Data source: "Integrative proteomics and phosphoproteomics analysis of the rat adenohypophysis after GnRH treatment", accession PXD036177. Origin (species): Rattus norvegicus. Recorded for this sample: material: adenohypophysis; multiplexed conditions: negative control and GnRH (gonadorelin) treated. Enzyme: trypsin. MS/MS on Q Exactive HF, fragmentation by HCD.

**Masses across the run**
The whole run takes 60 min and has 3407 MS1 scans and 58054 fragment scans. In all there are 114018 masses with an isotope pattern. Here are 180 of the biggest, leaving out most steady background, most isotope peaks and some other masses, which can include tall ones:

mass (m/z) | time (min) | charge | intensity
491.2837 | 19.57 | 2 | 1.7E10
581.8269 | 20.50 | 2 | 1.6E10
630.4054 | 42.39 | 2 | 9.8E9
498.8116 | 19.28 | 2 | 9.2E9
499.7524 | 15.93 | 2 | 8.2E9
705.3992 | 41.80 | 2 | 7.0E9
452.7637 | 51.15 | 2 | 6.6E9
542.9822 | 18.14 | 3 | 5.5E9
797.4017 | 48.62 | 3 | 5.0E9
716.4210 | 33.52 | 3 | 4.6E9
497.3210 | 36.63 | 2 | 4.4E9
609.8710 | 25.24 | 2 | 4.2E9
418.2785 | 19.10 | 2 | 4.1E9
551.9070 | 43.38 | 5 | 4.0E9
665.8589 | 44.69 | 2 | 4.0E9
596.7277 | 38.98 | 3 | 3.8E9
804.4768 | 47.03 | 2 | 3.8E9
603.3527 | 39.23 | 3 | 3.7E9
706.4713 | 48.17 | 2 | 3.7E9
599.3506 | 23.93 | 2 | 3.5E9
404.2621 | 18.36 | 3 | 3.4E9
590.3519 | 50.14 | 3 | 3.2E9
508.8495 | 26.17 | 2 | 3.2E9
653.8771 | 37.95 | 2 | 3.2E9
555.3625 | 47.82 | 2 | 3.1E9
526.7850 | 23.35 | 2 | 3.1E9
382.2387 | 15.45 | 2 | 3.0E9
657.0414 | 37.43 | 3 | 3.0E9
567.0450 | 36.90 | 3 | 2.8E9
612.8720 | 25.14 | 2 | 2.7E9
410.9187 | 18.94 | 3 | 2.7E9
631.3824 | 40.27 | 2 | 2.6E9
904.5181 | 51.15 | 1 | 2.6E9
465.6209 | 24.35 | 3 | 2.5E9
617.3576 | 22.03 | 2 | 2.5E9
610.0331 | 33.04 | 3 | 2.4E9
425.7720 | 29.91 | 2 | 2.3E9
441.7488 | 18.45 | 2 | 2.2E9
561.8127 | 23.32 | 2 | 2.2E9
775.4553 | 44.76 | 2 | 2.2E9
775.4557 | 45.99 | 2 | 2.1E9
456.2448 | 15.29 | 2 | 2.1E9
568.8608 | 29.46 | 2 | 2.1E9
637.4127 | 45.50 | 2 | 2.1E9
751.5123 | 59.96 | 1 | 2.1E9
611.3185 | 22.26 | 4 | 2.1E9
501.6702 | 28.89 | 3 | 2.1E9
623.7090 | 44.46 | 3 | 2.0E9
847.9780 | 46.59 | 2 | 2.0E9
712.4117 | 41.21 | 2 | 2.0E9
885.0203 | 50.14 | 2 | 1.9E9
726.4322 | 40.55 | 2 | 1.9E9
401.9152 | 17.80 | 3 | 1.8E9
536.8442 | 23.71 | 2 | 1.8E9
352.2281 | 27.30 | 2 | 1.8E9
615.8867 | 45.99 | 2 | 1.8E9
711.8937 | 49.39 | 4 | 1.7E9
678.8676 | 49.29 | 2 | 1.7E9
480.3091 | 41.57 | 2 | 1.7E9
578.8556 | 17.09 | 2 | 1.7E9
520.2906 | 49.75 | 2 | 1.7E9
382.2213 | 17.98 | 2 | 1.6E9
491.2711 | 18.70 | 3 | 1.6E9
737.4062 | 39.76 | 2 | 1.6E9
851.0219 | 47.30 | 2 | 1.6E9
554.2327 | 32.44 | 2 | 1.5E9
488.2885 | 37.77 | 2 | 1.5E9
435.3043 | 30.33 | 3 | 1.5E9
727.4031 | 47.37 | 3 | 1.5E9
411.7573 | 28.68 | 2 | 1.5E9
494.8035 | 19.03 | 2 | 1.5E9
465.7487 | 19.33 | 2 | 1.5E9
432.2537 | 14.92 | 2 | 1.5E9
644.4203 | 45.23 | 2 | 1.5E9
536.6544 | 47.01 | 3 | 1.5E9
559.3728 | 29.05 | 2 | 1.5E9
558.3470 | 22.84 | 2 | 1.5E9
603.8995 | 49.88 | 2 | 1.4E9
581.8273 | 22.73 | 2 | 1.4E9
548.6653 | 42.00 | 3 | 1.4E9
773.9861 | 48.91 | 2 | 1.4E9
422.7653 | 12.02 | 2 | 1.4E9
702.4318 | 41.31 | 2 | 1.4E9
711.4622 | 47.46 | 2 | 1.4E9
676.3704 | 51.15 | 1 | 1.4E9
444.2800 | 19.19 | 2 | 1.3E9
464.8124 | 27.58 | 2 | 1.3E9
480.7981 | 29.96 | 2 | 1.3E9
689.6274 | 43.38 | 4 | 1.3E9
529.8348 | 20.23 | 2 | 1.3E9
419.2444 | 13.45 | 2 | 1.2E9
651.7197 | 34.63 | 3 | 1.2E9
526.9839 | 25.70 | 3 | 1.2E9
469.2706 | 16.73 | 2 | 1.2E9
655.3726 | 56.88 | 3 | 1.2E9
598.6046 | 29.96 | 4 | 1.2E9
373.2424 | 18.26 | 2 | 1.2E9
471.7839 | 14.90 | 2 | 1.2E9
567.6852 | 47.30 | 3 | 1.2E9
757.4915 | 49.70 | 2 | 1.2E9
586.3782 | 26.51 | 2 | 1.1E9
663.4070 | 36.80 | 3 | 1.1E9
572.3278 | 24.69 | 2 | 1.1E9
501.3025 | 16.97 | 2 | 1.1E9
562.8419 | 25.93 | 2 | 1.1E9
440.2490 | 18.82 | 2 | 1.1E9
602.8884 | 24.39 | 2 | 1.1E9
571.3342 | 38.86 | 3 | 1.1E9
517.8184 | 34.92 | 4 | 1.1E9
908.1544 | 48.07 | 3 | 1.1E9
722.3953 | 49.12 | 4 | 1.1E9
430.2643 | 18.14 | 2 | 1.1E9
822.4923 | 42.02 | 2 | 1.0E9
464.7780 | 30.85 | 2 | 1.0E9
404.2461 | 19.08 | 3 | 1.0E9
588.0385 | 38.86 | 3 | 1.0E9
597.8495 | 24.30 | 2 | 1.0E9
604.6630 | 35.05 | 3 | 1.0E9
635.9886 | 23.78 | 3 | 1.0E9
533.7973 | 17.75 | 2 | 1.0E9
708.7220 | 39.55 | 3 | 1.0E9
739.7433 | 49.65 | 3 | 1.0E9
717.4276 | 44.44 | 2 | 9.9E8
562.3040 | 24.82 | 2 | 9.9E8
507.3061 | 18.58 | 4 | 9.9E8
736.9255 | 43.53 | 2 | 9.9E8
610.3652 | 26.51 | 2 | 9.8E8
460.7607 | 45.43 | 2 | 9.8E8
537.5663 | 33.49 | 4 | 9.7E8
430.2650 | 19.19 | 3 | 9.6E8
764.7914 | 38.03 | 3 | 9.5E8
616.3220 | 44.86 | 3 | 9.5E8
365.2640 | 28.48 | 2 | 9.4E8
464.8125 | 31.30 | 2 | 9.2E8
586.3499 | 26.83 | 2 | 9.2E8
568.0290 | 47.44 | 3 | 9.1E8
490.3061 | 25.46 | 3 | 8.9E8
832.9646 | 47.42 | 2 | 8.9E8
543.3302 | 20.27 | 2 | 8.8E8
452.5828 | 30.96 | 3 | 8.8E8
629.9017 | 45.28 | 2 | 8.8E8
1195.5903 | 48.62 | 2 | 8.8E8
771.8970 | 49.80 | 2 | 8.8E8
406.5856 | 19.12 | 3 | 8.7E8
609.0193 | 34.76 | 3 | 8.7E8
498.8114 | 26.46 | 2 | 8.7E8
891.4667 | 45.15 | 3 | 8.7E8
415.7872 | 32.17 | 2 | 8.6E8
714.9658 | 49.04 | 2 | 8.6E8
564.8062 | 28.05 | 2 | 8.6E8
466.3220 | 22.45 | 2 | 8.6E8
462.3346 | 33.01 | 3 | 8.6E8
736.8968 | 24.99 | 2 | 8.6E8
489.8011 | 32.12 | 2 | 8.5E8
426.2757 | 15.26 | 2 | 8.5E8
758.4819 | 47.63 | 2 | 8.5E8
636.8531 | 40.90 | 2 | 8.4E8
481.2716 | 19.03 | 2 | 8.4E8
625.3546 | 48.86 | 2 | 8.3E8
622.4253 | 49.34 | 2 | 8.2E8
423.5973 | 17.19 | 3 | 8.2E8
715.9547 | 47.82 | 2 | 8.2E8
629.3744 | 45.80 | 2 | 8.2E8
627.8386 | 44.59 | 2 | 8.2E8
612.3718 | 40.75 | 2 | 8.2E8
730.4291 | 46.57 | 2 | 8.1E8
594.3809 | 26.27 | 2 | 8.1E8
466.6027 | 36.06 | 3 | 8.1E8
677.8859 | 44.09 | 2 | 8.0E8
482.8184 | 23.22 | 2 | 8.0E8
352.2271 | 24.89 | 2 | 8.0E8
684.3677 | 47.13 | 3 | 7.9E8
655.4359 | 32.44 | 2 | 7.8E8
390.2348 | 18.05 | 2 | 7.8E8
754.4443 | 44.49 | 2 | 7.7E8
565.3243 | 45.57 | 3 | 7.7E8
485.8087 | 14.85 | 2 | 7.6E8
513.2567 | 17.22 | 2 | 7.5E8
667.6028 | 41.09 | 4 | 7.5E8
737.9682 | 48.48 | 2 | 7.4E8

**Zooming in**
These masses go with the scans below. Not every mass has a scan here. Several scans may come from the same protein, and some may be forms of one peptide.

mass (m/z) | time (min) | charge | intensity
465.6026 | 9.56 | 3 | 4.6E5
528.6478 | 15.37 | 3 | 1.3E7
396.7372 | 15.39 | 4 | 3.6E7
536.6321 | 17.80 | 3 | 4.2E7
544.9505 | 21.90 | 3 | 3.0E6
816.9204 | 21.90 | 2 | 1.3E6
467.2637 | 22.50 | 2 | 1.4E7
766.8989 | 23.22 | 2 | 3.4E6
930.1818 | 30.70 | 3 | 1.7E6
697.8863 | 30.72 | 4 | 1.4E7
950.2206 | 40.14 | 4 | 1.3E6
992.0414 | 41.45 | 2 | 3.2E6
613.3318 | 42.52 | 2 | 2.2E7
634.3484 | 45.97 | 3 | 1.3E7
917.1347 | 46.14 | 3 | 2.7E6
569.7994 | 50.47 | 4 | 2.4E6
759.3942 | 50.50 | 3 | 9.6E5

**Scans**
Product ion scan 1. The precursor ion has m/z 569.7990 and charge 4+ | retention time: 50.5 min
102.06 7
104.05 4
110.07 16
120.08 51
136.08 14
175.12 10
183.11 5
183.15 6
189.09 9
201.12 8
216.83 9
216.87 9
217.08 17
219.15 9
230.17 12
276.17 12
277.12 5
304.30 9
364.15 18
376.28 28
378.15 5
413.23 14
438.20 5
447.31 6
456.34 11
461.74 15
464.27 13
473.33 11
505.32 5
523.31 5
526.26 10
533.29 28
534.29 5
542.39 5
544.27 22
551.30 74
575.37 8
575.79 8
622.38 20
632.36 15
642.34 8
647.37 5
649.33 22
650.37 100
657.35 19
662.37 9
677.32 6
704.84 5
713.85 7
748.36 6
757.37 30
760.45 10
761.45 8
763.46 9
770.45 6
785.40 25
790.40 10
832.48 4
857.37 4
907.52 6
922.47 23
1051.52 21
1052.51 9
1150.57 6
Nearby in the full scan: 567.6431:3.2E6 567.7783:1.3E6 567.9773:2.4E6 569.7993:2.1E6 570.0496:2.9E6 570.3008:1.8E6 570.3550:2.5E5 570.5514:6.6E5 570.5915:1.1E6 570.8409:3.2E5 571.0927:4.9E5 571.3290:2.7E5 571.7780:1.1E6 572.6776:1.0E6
Proposed peptide: [TMT6plex]-SFSVISEFVEHQIMHTR
Posterior probability: 99%
Marked peaks: 650.37 is b4+, 551.30 is b3+, 120.08 is imm(F), 757.37 is y12++, 533.29 is b3-H2O+, 785.40 is y6+, 922.47 is y7+, 649.33 is y10++, 544.27 is y4+, 1051.52 is y8+, 622.38 is a4+, 657.35 is y5+, 364.15 is internal SEF, 217.08 is internal SE, 110.07 is imm(H), 461.74 is y7++, 632.36 is b4-H2O+, 413.23 is y3+, 464.27 is b2+, 230.17 is cleaved tag, 276.17 is y2+, 526.26 is y8++, 175.12 is y1+, 763.46 is b5+, 189.09 is internal SE-CO, 575.79 is y9++, 201.12 is internal IS, 102.06 is imm(E), 713.85 is y11++, 748.36 is y12-H2O++, 1150.57 is y9+, 523.31 is a3+, 183.11 is internal IS-H2O, 704.84 is y11-H2O++, 277.12 is internal EF, 104.05 is imm(M), 832.48 is b6-H2O+

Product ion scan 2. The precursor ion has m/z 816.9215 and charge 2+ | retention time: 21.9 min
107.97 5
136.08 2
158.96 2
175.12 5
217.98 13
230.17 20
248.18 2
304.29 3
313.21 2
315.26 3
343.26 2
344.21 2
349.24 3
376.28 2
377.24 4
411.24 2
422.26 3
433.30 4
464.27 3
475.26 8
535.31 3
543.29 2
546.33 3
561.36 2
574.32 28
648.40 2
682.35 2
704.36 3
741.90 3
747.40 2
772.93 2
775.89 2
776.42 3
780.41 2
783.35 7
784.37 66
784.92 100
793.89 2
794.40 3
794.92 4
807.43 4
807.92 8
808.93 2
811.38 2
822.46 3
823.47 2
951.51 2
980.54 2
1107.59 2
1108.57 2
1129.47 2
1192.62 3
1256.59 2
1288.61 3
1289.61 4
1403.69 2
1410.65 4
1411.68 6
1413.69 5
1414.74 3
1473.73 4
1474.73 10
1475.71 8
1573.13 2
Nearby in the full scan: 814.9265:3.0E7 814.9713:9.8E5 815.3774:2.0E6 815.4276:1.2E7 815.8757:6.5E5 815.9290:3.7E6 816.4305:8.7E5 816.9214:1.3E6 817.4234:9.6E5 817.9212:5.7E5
Proposed peptide: [TMT6plex]-FSAM[Oxidation]ESSSQGK[TMT6plex]
Posterior probability: 90%
Marked peaks: 230.17 is cleaved tag, 807.92 is p-H2O++, 377.24 is b1+, 433.30 is y2+, 349.24 is a1+, 822.46 is y6+, 535.31 is b3+, 464.27 is b2+, 376.28 is y1+, 951.51 is y7+, 648.40 is y4+, 1256.59 is y10+, 811.38 is b5+, 747.40 is b5-CH4SO+, 561.36 is y3+, 682.35 is b4+

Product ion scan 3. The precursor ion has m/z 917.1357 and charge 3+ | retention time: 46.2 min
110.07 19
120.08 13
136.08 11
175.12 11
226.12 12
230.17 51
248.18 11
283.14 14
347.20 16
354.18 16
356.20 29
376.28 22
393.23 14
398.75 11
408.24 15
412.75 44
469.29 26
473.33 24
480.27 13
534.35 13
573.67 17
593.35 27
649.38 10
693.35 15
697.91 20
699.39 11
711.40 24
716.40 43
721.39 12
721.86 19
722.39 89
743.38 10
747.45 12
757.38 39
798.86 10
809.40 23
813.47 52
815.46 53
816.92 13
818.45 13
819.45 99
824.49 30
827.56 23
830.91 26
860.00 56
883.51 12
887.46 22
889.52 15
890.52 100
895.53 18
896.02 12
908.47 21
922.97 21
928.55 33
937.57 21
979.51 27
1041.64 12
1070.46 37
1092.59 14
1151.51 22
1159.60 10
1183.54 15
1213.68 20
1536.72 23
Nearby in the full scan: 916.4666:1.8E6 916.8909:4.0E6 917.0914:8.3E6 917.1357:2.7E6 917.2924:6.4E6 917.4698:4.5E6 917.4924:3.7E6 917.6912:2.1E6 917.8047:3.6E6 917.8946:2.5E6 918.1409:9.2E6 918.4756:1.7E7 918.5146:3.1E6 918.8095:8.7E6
Proposed peptide: [TMT6plex]-SHASVIIFEPANALGEC[Carbamidomethyl]SGYIER
Posterior probability: 90%
Marked peaks: 230.17 is cleaved tag, 412.75 is b6++, 1070.46 is y9+, 824.49 is b6+, 356.20 is b5++, 469.29 is b7++, 711.40 is b5+, 1536.72 is y14+, 937.57 is b7+, 1213.68 is b9+, 110.07 is imm(H), 347.20 is b5-H2O++, 354.18 is internal PANA, 1183.54 is y10+, 283.14 is internal PAN, 120.08 is imm(F), 136.08 is imm(Y), 175.12 is y1+

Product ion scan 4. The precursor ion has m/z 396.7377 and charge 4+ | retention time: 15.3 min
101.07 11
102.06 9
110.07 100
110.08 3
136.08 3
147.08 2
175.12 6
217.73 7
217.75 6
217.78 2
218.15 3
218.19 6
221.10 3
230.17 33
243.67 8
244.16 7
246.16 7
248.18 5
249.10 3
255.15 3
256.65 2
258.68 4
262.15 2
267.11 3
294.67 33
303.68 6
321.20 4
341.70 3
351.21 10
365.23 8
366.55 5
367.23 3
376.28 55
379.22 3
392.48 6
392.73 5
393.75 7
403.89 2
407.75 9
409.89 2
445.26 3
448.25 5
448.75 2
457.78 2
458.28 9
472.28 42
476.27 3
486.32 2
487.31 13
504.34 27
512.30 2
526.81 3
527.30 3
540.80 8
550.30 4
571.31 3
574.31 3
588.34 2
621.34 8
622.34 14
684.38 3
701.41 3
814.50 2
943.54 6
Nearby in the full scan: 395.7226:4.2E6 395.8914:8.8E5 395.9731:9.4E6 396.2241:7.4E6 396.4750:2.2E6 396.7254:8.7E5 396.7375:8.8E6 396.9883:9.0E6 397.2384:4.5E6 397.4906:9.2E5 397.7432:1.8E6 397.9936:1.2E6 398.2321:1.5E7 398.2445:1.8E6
Proposed peptide: [TMT6plex]-RSDLIEHQK[TMT6plex]
Posterior probability: 99%
Marked peaks: 110.07 is imm(H), 376.28 is y1+, 472.28 is b6++, 230.17 is cleaved tag, 294.67 is b3++, 504.34 is y2+, 487.31 is y2-NH3+, 101.07 is imm(Q), 351.21 is b4++, 102.06 is imm(E), 407.75 is b5++, 540.80 is b7++, 244.16 is y2-NH3++, 392.48 is p-NH3++++, 943.54 is b6+, 392.73 is p-NH3++++ 13C, 321.20 is y3++, 571.31 is b3-NH3+, 684.38 is b4-NH3+, 701.41 is b4+, 267.11 is internal EH, 486.32 is y2-H2O+, 588.34 is b3+, 814.50 is b5+

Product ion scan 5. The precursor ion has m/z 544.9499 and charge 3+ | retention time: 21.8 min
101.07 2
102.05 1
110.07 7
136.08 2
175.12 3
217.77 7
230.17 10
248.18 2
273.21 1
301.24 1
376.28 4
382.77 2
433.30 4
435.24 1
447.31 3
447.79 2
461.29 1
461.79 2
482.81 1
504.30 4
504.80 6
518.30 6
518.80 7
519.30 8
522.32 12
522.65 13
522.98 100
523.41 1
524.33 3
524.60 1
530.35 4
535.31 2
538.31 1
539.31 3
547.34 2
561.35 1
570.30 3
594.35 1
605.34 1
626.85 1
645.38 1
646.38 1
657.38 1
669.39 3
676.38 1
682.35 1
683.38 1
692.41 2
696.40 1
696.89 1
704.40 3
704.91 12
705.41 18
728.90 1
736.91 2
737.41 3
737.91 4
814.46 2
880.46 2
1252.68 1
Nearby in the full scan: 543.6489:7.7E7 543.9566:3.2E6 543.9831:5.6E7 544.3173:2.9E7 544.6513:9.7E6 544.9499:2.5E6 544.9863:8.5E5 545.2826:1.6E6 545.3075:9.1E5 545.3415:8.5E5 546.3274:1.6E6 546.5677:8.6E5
Same neutral mass as scan 2, at another charge and at about the same time. The peaks in common include scan 2's b3+, b4+, y1+, y2+ and y3+.
Proposed peptide: [TMT6plex]-FSAM[Oxidation]ESSSQGK[TMT6plex]
Posterior probability: 90%
Marked peaks: 230.17 is cleaved tag, 376.28 is y1+, 433.30 is y2+, 535.31 is b3+, 101.07 is imm(Q), 561.35 is y3+, 102.05 is imm(E), 682.35 is b4+

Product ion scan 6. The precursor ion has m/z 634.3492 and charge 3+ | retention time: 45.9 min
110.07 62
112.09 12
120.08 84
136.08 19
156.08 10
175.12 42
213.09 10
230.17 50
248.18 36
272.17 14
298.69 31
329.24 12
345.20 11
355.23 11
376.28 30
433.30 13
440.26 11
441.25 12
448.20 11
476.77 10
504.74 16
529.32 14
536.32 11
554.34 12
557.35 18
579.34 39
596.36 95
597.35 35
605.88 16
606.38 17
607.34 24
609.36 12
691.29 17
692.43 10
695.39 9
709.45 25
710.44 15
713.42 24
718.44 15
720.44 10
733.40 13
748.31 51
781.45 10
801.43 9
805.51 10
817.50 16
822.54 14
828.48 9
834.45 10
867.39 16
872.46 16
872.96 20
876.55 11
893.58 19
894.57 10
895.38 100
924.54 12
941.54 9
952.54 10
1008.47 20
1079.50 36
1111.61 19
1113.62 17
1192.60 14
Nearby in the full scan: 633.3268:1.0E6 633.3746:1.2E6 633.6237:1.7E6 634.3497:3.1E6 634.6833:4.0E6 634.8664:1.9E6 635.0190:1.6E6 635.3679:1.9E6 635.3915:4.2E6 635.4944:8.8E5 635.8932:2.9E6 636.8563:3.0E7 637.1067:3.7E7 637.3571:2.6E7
Proposed peptide: [TMT6plex]-AC[Carbamidomethyl]DDGFIALLPARPR
Posterior probability: 99%
Marked peaks: 895.38 is b6+, 596.36 is y5+, 120.08 is imm(F), 748.31 is b5+, 230.17 is cleaved tag, 175.12 is y1+, 579.34 is y5-NH3+, 1079.50 is b8+, 298.69 is y5++, 709.45 is y6+, 1008.47 is b7+, 893.58 is y8+, 606.38 is y11++ 13C, 691.29 is b4+, 605.88 is y11++, 867.39 is a6+, 822.54 is y7+, 1192.60 is b9+, 272.17 is y2+, 112.09 is imm(R-NH3), 355.23 is y6++, 876.55 is y8-NH3+, 692.43 is y6-NH3+, 805.51 is y7-NH3+

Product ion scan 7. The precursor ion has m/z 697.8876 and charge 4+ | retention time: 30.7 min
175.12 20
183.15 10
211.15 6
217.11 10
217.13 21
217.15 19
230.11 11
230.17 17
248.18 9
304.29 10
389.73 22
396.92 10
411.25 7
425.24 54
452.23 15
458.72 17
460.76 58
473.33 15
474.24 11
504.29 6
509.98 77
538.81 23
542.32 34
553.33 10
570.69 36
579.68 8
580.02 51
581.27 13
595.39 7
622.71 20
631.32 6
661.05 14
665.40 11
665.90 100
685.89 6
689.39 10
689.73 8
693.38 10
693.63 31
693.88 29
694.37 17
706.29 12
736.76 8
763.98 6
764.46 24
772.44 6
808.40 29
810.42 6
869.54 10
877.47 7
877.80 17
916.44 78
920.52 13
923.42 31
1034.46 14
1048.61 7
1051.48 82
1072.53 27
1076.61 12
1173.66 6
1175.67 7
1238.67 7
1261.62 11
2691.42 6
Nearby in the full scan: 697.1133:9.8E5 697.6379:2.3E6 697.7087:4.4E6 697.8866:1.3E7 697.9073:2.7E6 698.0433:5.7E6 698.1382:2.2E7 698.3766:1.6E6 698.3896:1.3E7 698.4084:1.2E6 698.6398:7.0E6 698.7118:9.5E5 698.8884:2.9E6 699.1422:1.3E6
Proposed peptide: [TMT6plex]-EDK[TMT6plex]K[TMT6plex]PQNPIQDNLENYR
Posterior probability: 99%
Marked peaks: 1051.48 is y8+, 509.98 is b7+++, 580.02 is b9+++, 542.32 is b8+++, 923.42 is y7+, 693.63 is p-NH3++++, 808.40 is y6+, 693.88 is p-NH3++++ 13C, 764.46 is b7++, 175.12 is y1+, 622.71 is b10+++, 230.17 is cleaved tag, 452.23 is y3+, 1034.46 is y8-NH3+, 661.05 is b11+++, 581.27 is y4+, 474.24 is b2+, 1261.62 is y10+, 183.15 is internal PI-CO, 693.38 is p-H2O++++, 869.54 is b9++, 396.92 is b4+++, 736.76 is b13+++, 211.15 is internal PI, 772.44 is y15+++, 631.32 is y10++

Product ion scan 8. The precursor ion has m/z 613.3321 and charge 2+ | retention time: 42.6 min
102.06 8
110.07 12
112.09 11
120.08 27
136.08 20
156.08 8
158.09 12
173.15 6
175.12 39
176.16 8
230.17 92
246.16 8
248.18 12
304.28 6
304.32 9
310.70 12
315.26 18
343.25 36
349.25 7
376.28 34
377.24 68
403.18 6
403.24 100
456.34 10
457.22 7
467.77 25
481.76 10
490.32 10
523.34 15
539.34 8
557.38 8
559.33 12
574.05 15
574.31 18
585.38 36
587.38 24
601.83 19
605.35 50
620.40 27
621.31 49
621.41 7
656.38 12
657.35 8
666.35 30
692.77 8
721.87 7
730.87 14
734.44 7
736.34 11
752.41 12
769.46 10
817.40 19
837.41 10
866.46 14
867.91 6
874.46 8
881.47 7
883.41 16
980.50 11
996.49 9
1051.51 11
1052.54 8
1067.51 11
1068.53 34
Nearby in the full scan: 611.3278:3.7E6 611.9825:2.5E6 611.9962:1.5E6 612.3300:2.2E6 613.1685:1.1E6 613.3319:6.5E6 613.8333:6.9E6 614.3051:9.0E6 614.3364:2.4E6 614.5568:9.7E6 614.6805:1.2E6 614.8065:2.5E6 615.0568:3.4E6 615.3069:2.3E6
Proposed peptide: [TMT6plex]-LFDFNNAR
Posterior probability: 99%
Marked peaks: 230.17 is cleaved tag, 605.35 is b3+, 621.31 is y5+, 175.12 is y1+, 343.25 is b1+, 120.08 is imm(F), 315.26 is a1+, 883.41 is y7+, 866.46 is b5+, 752.41 is b4+, 158.09 is y1-NH3+, 980.50 is b6+, 112.09 is imm(R-NH3), 736.34 is y6+, 490.32 is b2+, 246.16 is y2+, 457.22 is y4-NH3+

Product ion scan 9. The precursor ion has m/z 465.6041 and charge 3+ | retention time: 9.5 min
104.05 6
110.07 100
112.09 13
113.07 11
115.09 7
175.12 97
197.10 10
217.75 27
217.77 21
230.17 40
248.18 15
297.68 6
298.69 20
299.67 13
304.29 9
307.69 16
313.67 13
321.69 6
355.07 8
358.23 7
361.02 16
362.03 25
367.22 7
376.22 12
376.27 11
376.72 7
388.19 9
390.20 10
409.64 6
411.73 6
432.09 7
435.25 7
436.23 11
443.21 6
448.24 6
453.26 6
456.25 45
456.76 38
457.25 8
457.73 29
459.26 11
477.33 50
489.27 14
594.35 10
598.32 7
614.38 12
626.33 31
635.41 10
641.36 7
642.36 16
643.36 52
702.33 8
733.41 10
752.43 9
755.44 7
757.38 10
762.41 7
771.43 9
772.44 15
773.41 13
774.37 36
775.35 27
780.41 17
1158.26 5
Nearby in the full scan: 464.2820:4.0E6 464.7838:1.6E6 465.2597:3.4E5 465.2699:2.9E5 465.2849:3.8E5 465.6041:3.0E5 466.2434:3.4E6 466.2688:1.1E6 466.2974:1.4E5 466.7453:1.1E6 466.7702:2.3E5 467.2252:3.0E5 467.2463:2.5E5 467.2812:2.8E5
Proposed peptide: [TMT6plex]-QLGDHHTK[TMT6plex] as its M+1 isotope
Posterior probability: 95%
Marked peaks: 110.07 is imm(H), 643.36 is b4+, 477.33 is y2+, 230.17 is cleaved tag, 626.33 is b4-NH3+, 298.69 is y3-H2O++, 780.41 is b5+, 307.69 is y3++, 376.22 is y4++, 614.38 is y3+, 376.27 is y1+, 459.26 is p-H2O+++, 367.22 is y4-H2O++, 358.23 is b1+, 762.41 is b5-H2O+

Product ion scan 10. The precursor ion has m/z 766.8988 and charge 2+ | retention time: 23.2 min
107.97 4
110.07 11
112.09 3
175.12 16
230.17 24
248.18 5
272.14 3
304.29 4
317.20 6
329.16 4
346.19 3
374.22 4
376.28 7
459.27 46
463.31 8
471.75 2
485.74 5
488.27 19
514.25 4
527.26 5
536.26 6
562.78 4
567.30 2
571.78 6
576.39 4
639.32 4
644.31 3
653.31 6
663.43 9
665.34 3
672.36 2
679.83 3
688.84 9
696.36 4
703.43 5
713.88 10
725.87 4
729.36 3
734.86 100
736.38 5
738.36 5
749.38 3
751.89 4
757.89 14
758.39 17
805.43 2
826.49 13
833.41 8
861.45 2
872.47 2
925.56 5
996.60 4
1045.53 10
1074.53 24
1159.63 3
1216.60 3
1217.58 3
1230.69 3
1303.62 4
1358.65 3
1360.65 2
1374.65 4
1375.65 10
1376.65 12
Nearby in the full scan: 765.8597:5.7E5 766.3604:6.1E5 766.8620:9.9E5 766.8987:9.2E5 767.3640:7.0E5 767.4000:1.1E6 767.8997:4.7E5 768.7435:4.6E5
Proposed peptide: [TMT6plex]-SGNPSSLSDIGNR
Posterior probability: 99%
Marked peaks: 459.27 is y4+, 230.17 is cleaved tag, 1074.53 is b9+, 488.27 is b3+, 758.39 is p-NH3++, 175.12 is y1+, 757.89 is p-H2O++, 1045.53 is y10+, 317.20 is b1+, 374.22 is b2+, 329.16 is y3-NH3+, 1216.60 is y12+, 272.14 is y2-NH3+, 112.09 is imm(R-NH3), 346.19 is y3+, 672.36 is b5+, 861.45 is y8+, 872.47 is b7+
Further peaks fit a co-eluting peptide: [TMT6plex]-HAEEHHTAYAVYSLSK[TMT6plex], charge 3, m/z 767.74; its peaks: 376.28 is y1+, 463.31 is y2+, 576.39 is y3+, 663.43 is y4+, 696.36 is b4+, 826.49 is y5+, 833.41 is b5+, 925.56 is y6+, 996.60 is y7+, 1376.65 is b10+

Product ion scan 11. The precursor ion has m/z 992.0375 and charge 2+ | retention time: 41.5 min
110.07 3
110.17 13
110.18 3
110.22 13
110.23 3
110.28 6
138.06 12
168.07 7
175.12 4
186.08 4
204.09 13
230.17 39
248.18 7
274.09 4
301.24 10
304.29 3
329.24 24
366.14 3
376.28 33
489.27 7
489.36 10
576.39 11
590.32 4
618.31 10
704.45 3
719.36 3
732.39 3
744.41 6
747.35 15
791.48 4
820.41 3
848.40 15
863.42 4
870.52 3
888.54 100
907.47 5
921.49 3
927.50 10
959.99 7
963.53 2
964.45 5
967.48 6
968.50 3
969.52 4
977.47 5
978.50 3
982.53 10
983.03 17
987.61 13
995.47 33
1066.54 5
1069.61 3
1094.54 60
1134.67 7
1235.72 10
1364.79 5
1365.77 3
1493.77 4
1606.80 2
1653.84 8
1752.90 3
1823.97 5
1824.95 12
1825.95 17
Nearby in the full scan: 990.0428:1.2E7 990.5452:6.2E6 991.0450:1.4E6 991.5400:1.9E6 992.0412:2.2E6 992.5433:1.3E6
Proposed peptide: [TMT6plex]-VC[Carbamidomethyl]EETFVPSQSLK[TMT6plex] as its M+1 isotope
Posterior probability: 99%
Marked peaks: 888.54 is y6+, 1094.54 is b7+, 230.17 is cleaved tag, 376.28 is y1+, 995.47 is b6+, 329.24 is b1+, 983.03 is p-NH3++, 747.35 is b4+, 848.40 is b5+, 987.61 is y7+, 576.39 is y3+, 618.31 is b3+, 982.53 is p-H2O++, 489.36 is y2+, 1235.72 is y9+, 301.24 is a1+, 1653.84 is y12+, 1134.67 is y8+, 489.27 is b2+, 967.48 is a6+, 977.47 is b6-H2O+, 1066.54 is a7+, 791.48 is y5+, 590.32 is a3+, 719.36 is a4+, 820.41 is a5+, 870.52 is y6-H2O+, 704.45 is y4+, 1606.80 is b12+

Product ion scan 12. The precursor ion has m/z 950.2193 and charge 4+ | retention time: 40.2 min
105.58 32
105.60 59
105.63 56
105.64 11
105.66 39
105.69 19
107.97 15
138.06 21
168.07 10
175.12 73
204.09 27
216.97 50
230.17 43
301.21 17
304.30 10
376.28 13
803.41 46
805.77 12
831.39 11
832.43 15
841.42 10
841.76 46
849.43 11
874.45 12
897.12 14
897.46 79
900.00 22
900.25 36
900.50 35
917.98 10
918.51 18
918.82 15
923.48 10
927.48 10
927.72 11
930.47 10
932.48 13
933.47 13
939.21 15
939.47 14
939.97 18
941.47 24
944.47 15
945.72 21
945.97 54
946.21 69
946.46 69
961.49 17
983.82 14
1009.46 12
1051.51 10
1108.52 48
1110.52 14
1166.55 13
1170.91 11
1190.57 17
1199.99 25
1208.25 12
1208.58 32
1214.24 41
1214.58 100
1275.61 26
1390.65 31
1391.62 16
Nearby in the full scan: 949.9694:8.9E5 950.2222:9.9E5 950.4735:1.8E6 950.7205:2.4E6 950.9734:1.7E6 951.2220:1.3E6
Proposed peptide: [TMT6plex]-ASTSAGGAEQADDK[TMT6plex]YFK[TMT6plex]C[Carbamidomethyl]DVC[Carbamidomethyl]GQLFNDR
Posterior probability: 90%
Marked peaks: 897.46 is b19+++, 175.12 is y1+, 946.46 is y19+++, 946.21 is p-NH3++++ 13C, 945.97 is p-NH3++++, 1108.52 is y9+, 803.41 is y15+++, 841.76 is y16+++, 230.17 is cleaved tag, 1208.58 is b27+++, 1390.65 is b13+, 1275.61 is b12+, 945.72 is p-H2O++++, 301.21 is b1+, 961.49 is b9+, 832.43 is b8+, 944.47 is y13++, 983.82 is b21+++, 1166.55 is y27+++, 1009.46 is y8+, 874.45 is b14++, 805.77 is b17+++, 849.43 is y7+, 831.39 is y7-H2O+, 930.47 is b20+++

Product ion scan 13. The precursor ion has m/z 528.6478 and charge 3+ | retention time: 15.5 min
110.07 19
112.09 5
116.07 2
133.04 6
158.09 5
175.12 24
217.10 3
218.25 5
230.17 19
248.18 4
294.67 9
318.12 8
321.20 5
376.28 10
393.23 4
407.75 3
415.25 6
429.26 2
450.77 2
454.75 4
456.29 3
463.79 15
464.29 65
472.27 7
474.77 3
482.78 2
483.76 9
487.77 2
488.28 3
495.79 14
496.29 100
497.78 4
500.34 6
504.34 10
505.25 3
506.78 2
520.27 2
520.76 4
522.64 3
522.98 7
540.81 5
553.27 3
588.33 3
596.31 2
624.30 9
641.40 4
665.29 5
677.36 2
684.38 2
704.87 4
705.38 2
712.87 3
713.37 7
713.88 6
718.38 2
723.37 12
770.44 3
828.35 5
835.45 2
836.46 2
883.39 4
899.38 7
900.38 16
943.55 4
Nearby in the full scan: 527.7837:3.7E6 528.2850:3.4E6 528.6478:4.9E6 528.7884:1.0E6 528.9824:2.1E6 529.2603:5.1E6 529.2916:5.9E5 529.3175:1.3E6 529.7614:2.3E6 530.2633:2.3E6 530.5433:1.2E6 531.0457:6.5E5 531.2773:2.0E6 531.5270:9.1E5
Same neutral mass as scan 4, in a different charge state and at about the same time. Shared peaks include scan 4's b3++, b5++, b6+, b6++, b7++, y1+, y2+ and y3++.
Proposed peptide: [TMT6plex]-RSDLIEHQK[TMT6plex]
Posterior probability: 99%
Marked peaks: 110.07 is imm(H), 230.17 is cleaved tag, 504.34 is y2+, 376.28 is y1+, 294.67 is b3++, 472.27 is b6++, 522.98 is p-NH3+++, 112.09 is imm(R-NH3), 321.20 is y3++, 540.81 is b7++, 641.40 is y3+, 943.55 is b6+, 770.44 is y4+, 588.33 is b3+, 407.75 is b5++, 684.38 is b4-NH3+

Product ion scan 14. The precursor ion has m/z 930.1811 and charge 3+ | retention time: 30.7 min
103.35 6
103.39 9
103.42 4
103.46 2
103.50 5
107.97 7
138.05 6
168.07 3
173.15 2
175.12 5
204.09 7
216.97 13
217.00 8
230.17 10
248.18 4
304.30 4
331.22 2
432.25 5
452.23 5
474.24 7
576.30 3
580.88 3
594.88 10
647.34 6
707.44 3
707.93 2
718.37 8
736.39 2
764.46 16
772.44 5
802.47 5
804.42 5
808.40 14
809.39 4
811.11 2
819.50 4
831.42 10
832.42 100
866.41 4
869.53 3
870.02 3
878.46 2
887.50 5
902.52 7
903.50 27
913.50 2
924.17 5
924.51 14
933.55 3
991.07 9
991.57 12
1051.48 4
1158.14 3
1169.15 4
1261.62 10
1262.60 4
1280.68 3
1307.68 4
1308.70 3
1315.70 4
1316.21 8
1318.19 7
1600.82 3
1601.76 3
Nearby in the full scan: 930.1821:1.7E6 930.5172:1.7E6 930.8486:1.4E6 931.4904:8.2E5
The same neutral mass as scan 7, at another charge and at about the same time. Shared peaks include that scan's b7++, b9++, y1+, y3+, y6+, y8+, y10+ and y15+++.
Proposed peptide: [TMT6plex]-EDK[TMT6plex]K[TMT6plex]PQNPIQDNLENYR
Posterior probability: 99%
Marked peaks: 764.46 is b7++, 924.51 is p-NH3+++, 808.40 is y6+, 991.57 is b11++ 13C, 1261.62 is y10+, 230.17 is cleaved tag, 594.88 is b4++, 991.07 is b11++, 474.24 is b2+, 452.23 is y3+, 175.12 is y1+, 772.44 is y15+++, 924.17 is p-H2O+++, 1051.48 is y8+, 1169.15 is b14++, 707.44 is b6++, 1158.14 is y15++, 869.53 is b9++, 933.55 is b10++, 331.22 is a1+

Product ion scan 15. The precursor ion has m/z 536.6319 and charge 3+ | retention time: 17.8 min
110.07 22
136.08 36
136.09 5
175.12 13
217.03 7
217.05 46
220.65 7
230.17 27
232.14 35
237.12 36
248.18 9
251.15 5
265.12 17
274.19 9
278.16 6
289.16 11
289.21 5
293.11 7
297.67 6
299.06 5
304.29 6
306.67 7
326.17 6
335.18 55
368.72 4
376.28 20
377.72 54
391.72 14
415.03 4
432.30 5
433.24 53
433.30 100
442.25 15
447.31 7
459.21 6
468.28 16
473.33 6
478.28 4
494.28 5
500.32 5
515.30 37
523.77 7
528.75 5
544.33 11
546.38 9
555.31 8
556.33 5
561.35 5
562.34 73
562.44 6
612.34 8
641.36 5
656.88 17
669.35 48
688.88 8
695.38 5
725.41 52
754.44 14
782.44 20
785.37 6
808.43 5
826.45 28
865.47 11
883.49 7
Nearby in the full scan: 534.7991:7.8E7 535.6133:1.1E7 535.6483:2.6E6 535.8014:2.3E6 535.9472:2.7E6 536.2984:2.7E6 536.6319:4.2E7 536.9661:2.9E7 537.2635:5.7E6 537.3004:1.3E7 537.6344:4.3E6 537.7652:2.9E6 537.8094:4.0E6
Proposed peptide: [TMT6plex]-THSGGITYEGK[TMT6plex]
Posterior probability: 99%
Marked peaks: 433.30 is y2+, 562.34 is y3+, 335.18 is b5++, 433.24 is b7-H2O++, 725.41 is y4+, 669.35 is b5+, 136.08 is imm(Y), 237.12 is internal TY-CO, 826.45 is y5+, 230.17 is cleaved tag, 110.07 is imm(H), 782.44 is b6+, 376.28 is y1+, 265.12 is internal TY, 468.28 is b2+, 442.25 is b7++, 391.72 is b6++, 754.44 is a6+, 544.33 is y3-H2O+, 865.47 is b7-H2O+, 555.31 is b3+, 612.34 is b4+, 523.77 is b8++, 883.49 is b7+, 306.67 is b4++, 293.11 is internal YE, 278.16 is b3++, 326.17 is b5-H2O++, 297.67 is b4-H2O++, 641.36 is a5+

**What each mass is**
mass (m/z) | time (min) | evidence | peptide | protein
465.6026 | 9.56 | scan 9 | [TMT6plex]-QLGDHHTK[TMT6plex] as its M+1 isotope | Peg3
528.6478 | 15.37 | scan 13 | [TMT6plex]-RSDLIEHQK[TMT6plex] | Peg3
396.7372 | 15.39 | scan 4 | [TMT6plex]-RSDLIEHQK[TMT6plex] | Peg3
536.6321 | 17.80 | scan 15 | [TMT6plex]-THSGGITYEGK[TMT6plex] | Peg3
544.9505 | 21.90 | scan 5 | [TMT6plex]-FSAM[Oxidation]ESSSQGK[TMT6plex] | Peg3
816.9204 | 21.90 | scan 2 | [TMT6plex]-FSAM[Oxidation]ESSSQGK[TMT6plex] | Peg3
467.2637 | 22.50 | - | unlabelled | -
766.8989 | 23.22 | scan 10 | [TMT6plex]-SGNPSSLSDIGNR | Cacnb3
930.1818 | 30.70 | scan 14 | [TMT6plex]-EDK[TMT6plex]K[TMT6plex]PQNPIQDNLENYR | Peg3
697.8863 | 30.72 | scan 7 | [TMT6plex]-EDK[TMT6plex]K[TMT6plex]PQNPIQDNLENYR | Peg3
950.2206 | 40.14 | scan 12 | [TMT6plex]-ASTSAGGAEQADDK[TMT6plex]YFK[TMT6plex]C[Carbamidomethyl]DVC[Carbamidomethyl]GQLFNDR | Peg3
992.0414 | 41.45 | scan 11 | [TMT6plex]-VC[Carbamidomethyl]EETFVPSQSLK[TMT6plex] as its M+1 isotope | Peg3
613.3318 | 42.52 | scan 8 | [TMT6plex]-LFDFNNAR | Peg3
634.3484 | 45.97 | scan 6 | [TMT6plex]-AC[Carbamidomethyl]DDGFIALLPARPR | Peg3
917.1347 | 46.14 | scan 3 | [TMT6plex]-SHASVIIFEPANALGEC[Carbamidomethyl]SGYIER | Peg3
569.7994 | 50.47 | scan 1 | [TMT6plex]-SFSVISEFVEHQIMHTR | Peg3
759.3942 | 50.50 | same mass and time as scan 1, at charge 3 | [TMT6plex]-SFSVISEFVEHQIMHTR | Peg3

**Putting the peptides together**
- Scans 1, 2, 3, 4, 5, 6, 7, 8, 9, 11, 12, 13, 14 and 15: 11 peptides of Paternally-expressed gene 3 protein (Peg3, A0A8I5Y6D0). These scans cover residues 192-208, 414-430, 639-651, 661-668, 733-743, 789-799, 946-954, 1268-1282, 1369-1376 and 1598-1648 of its 1660 residues.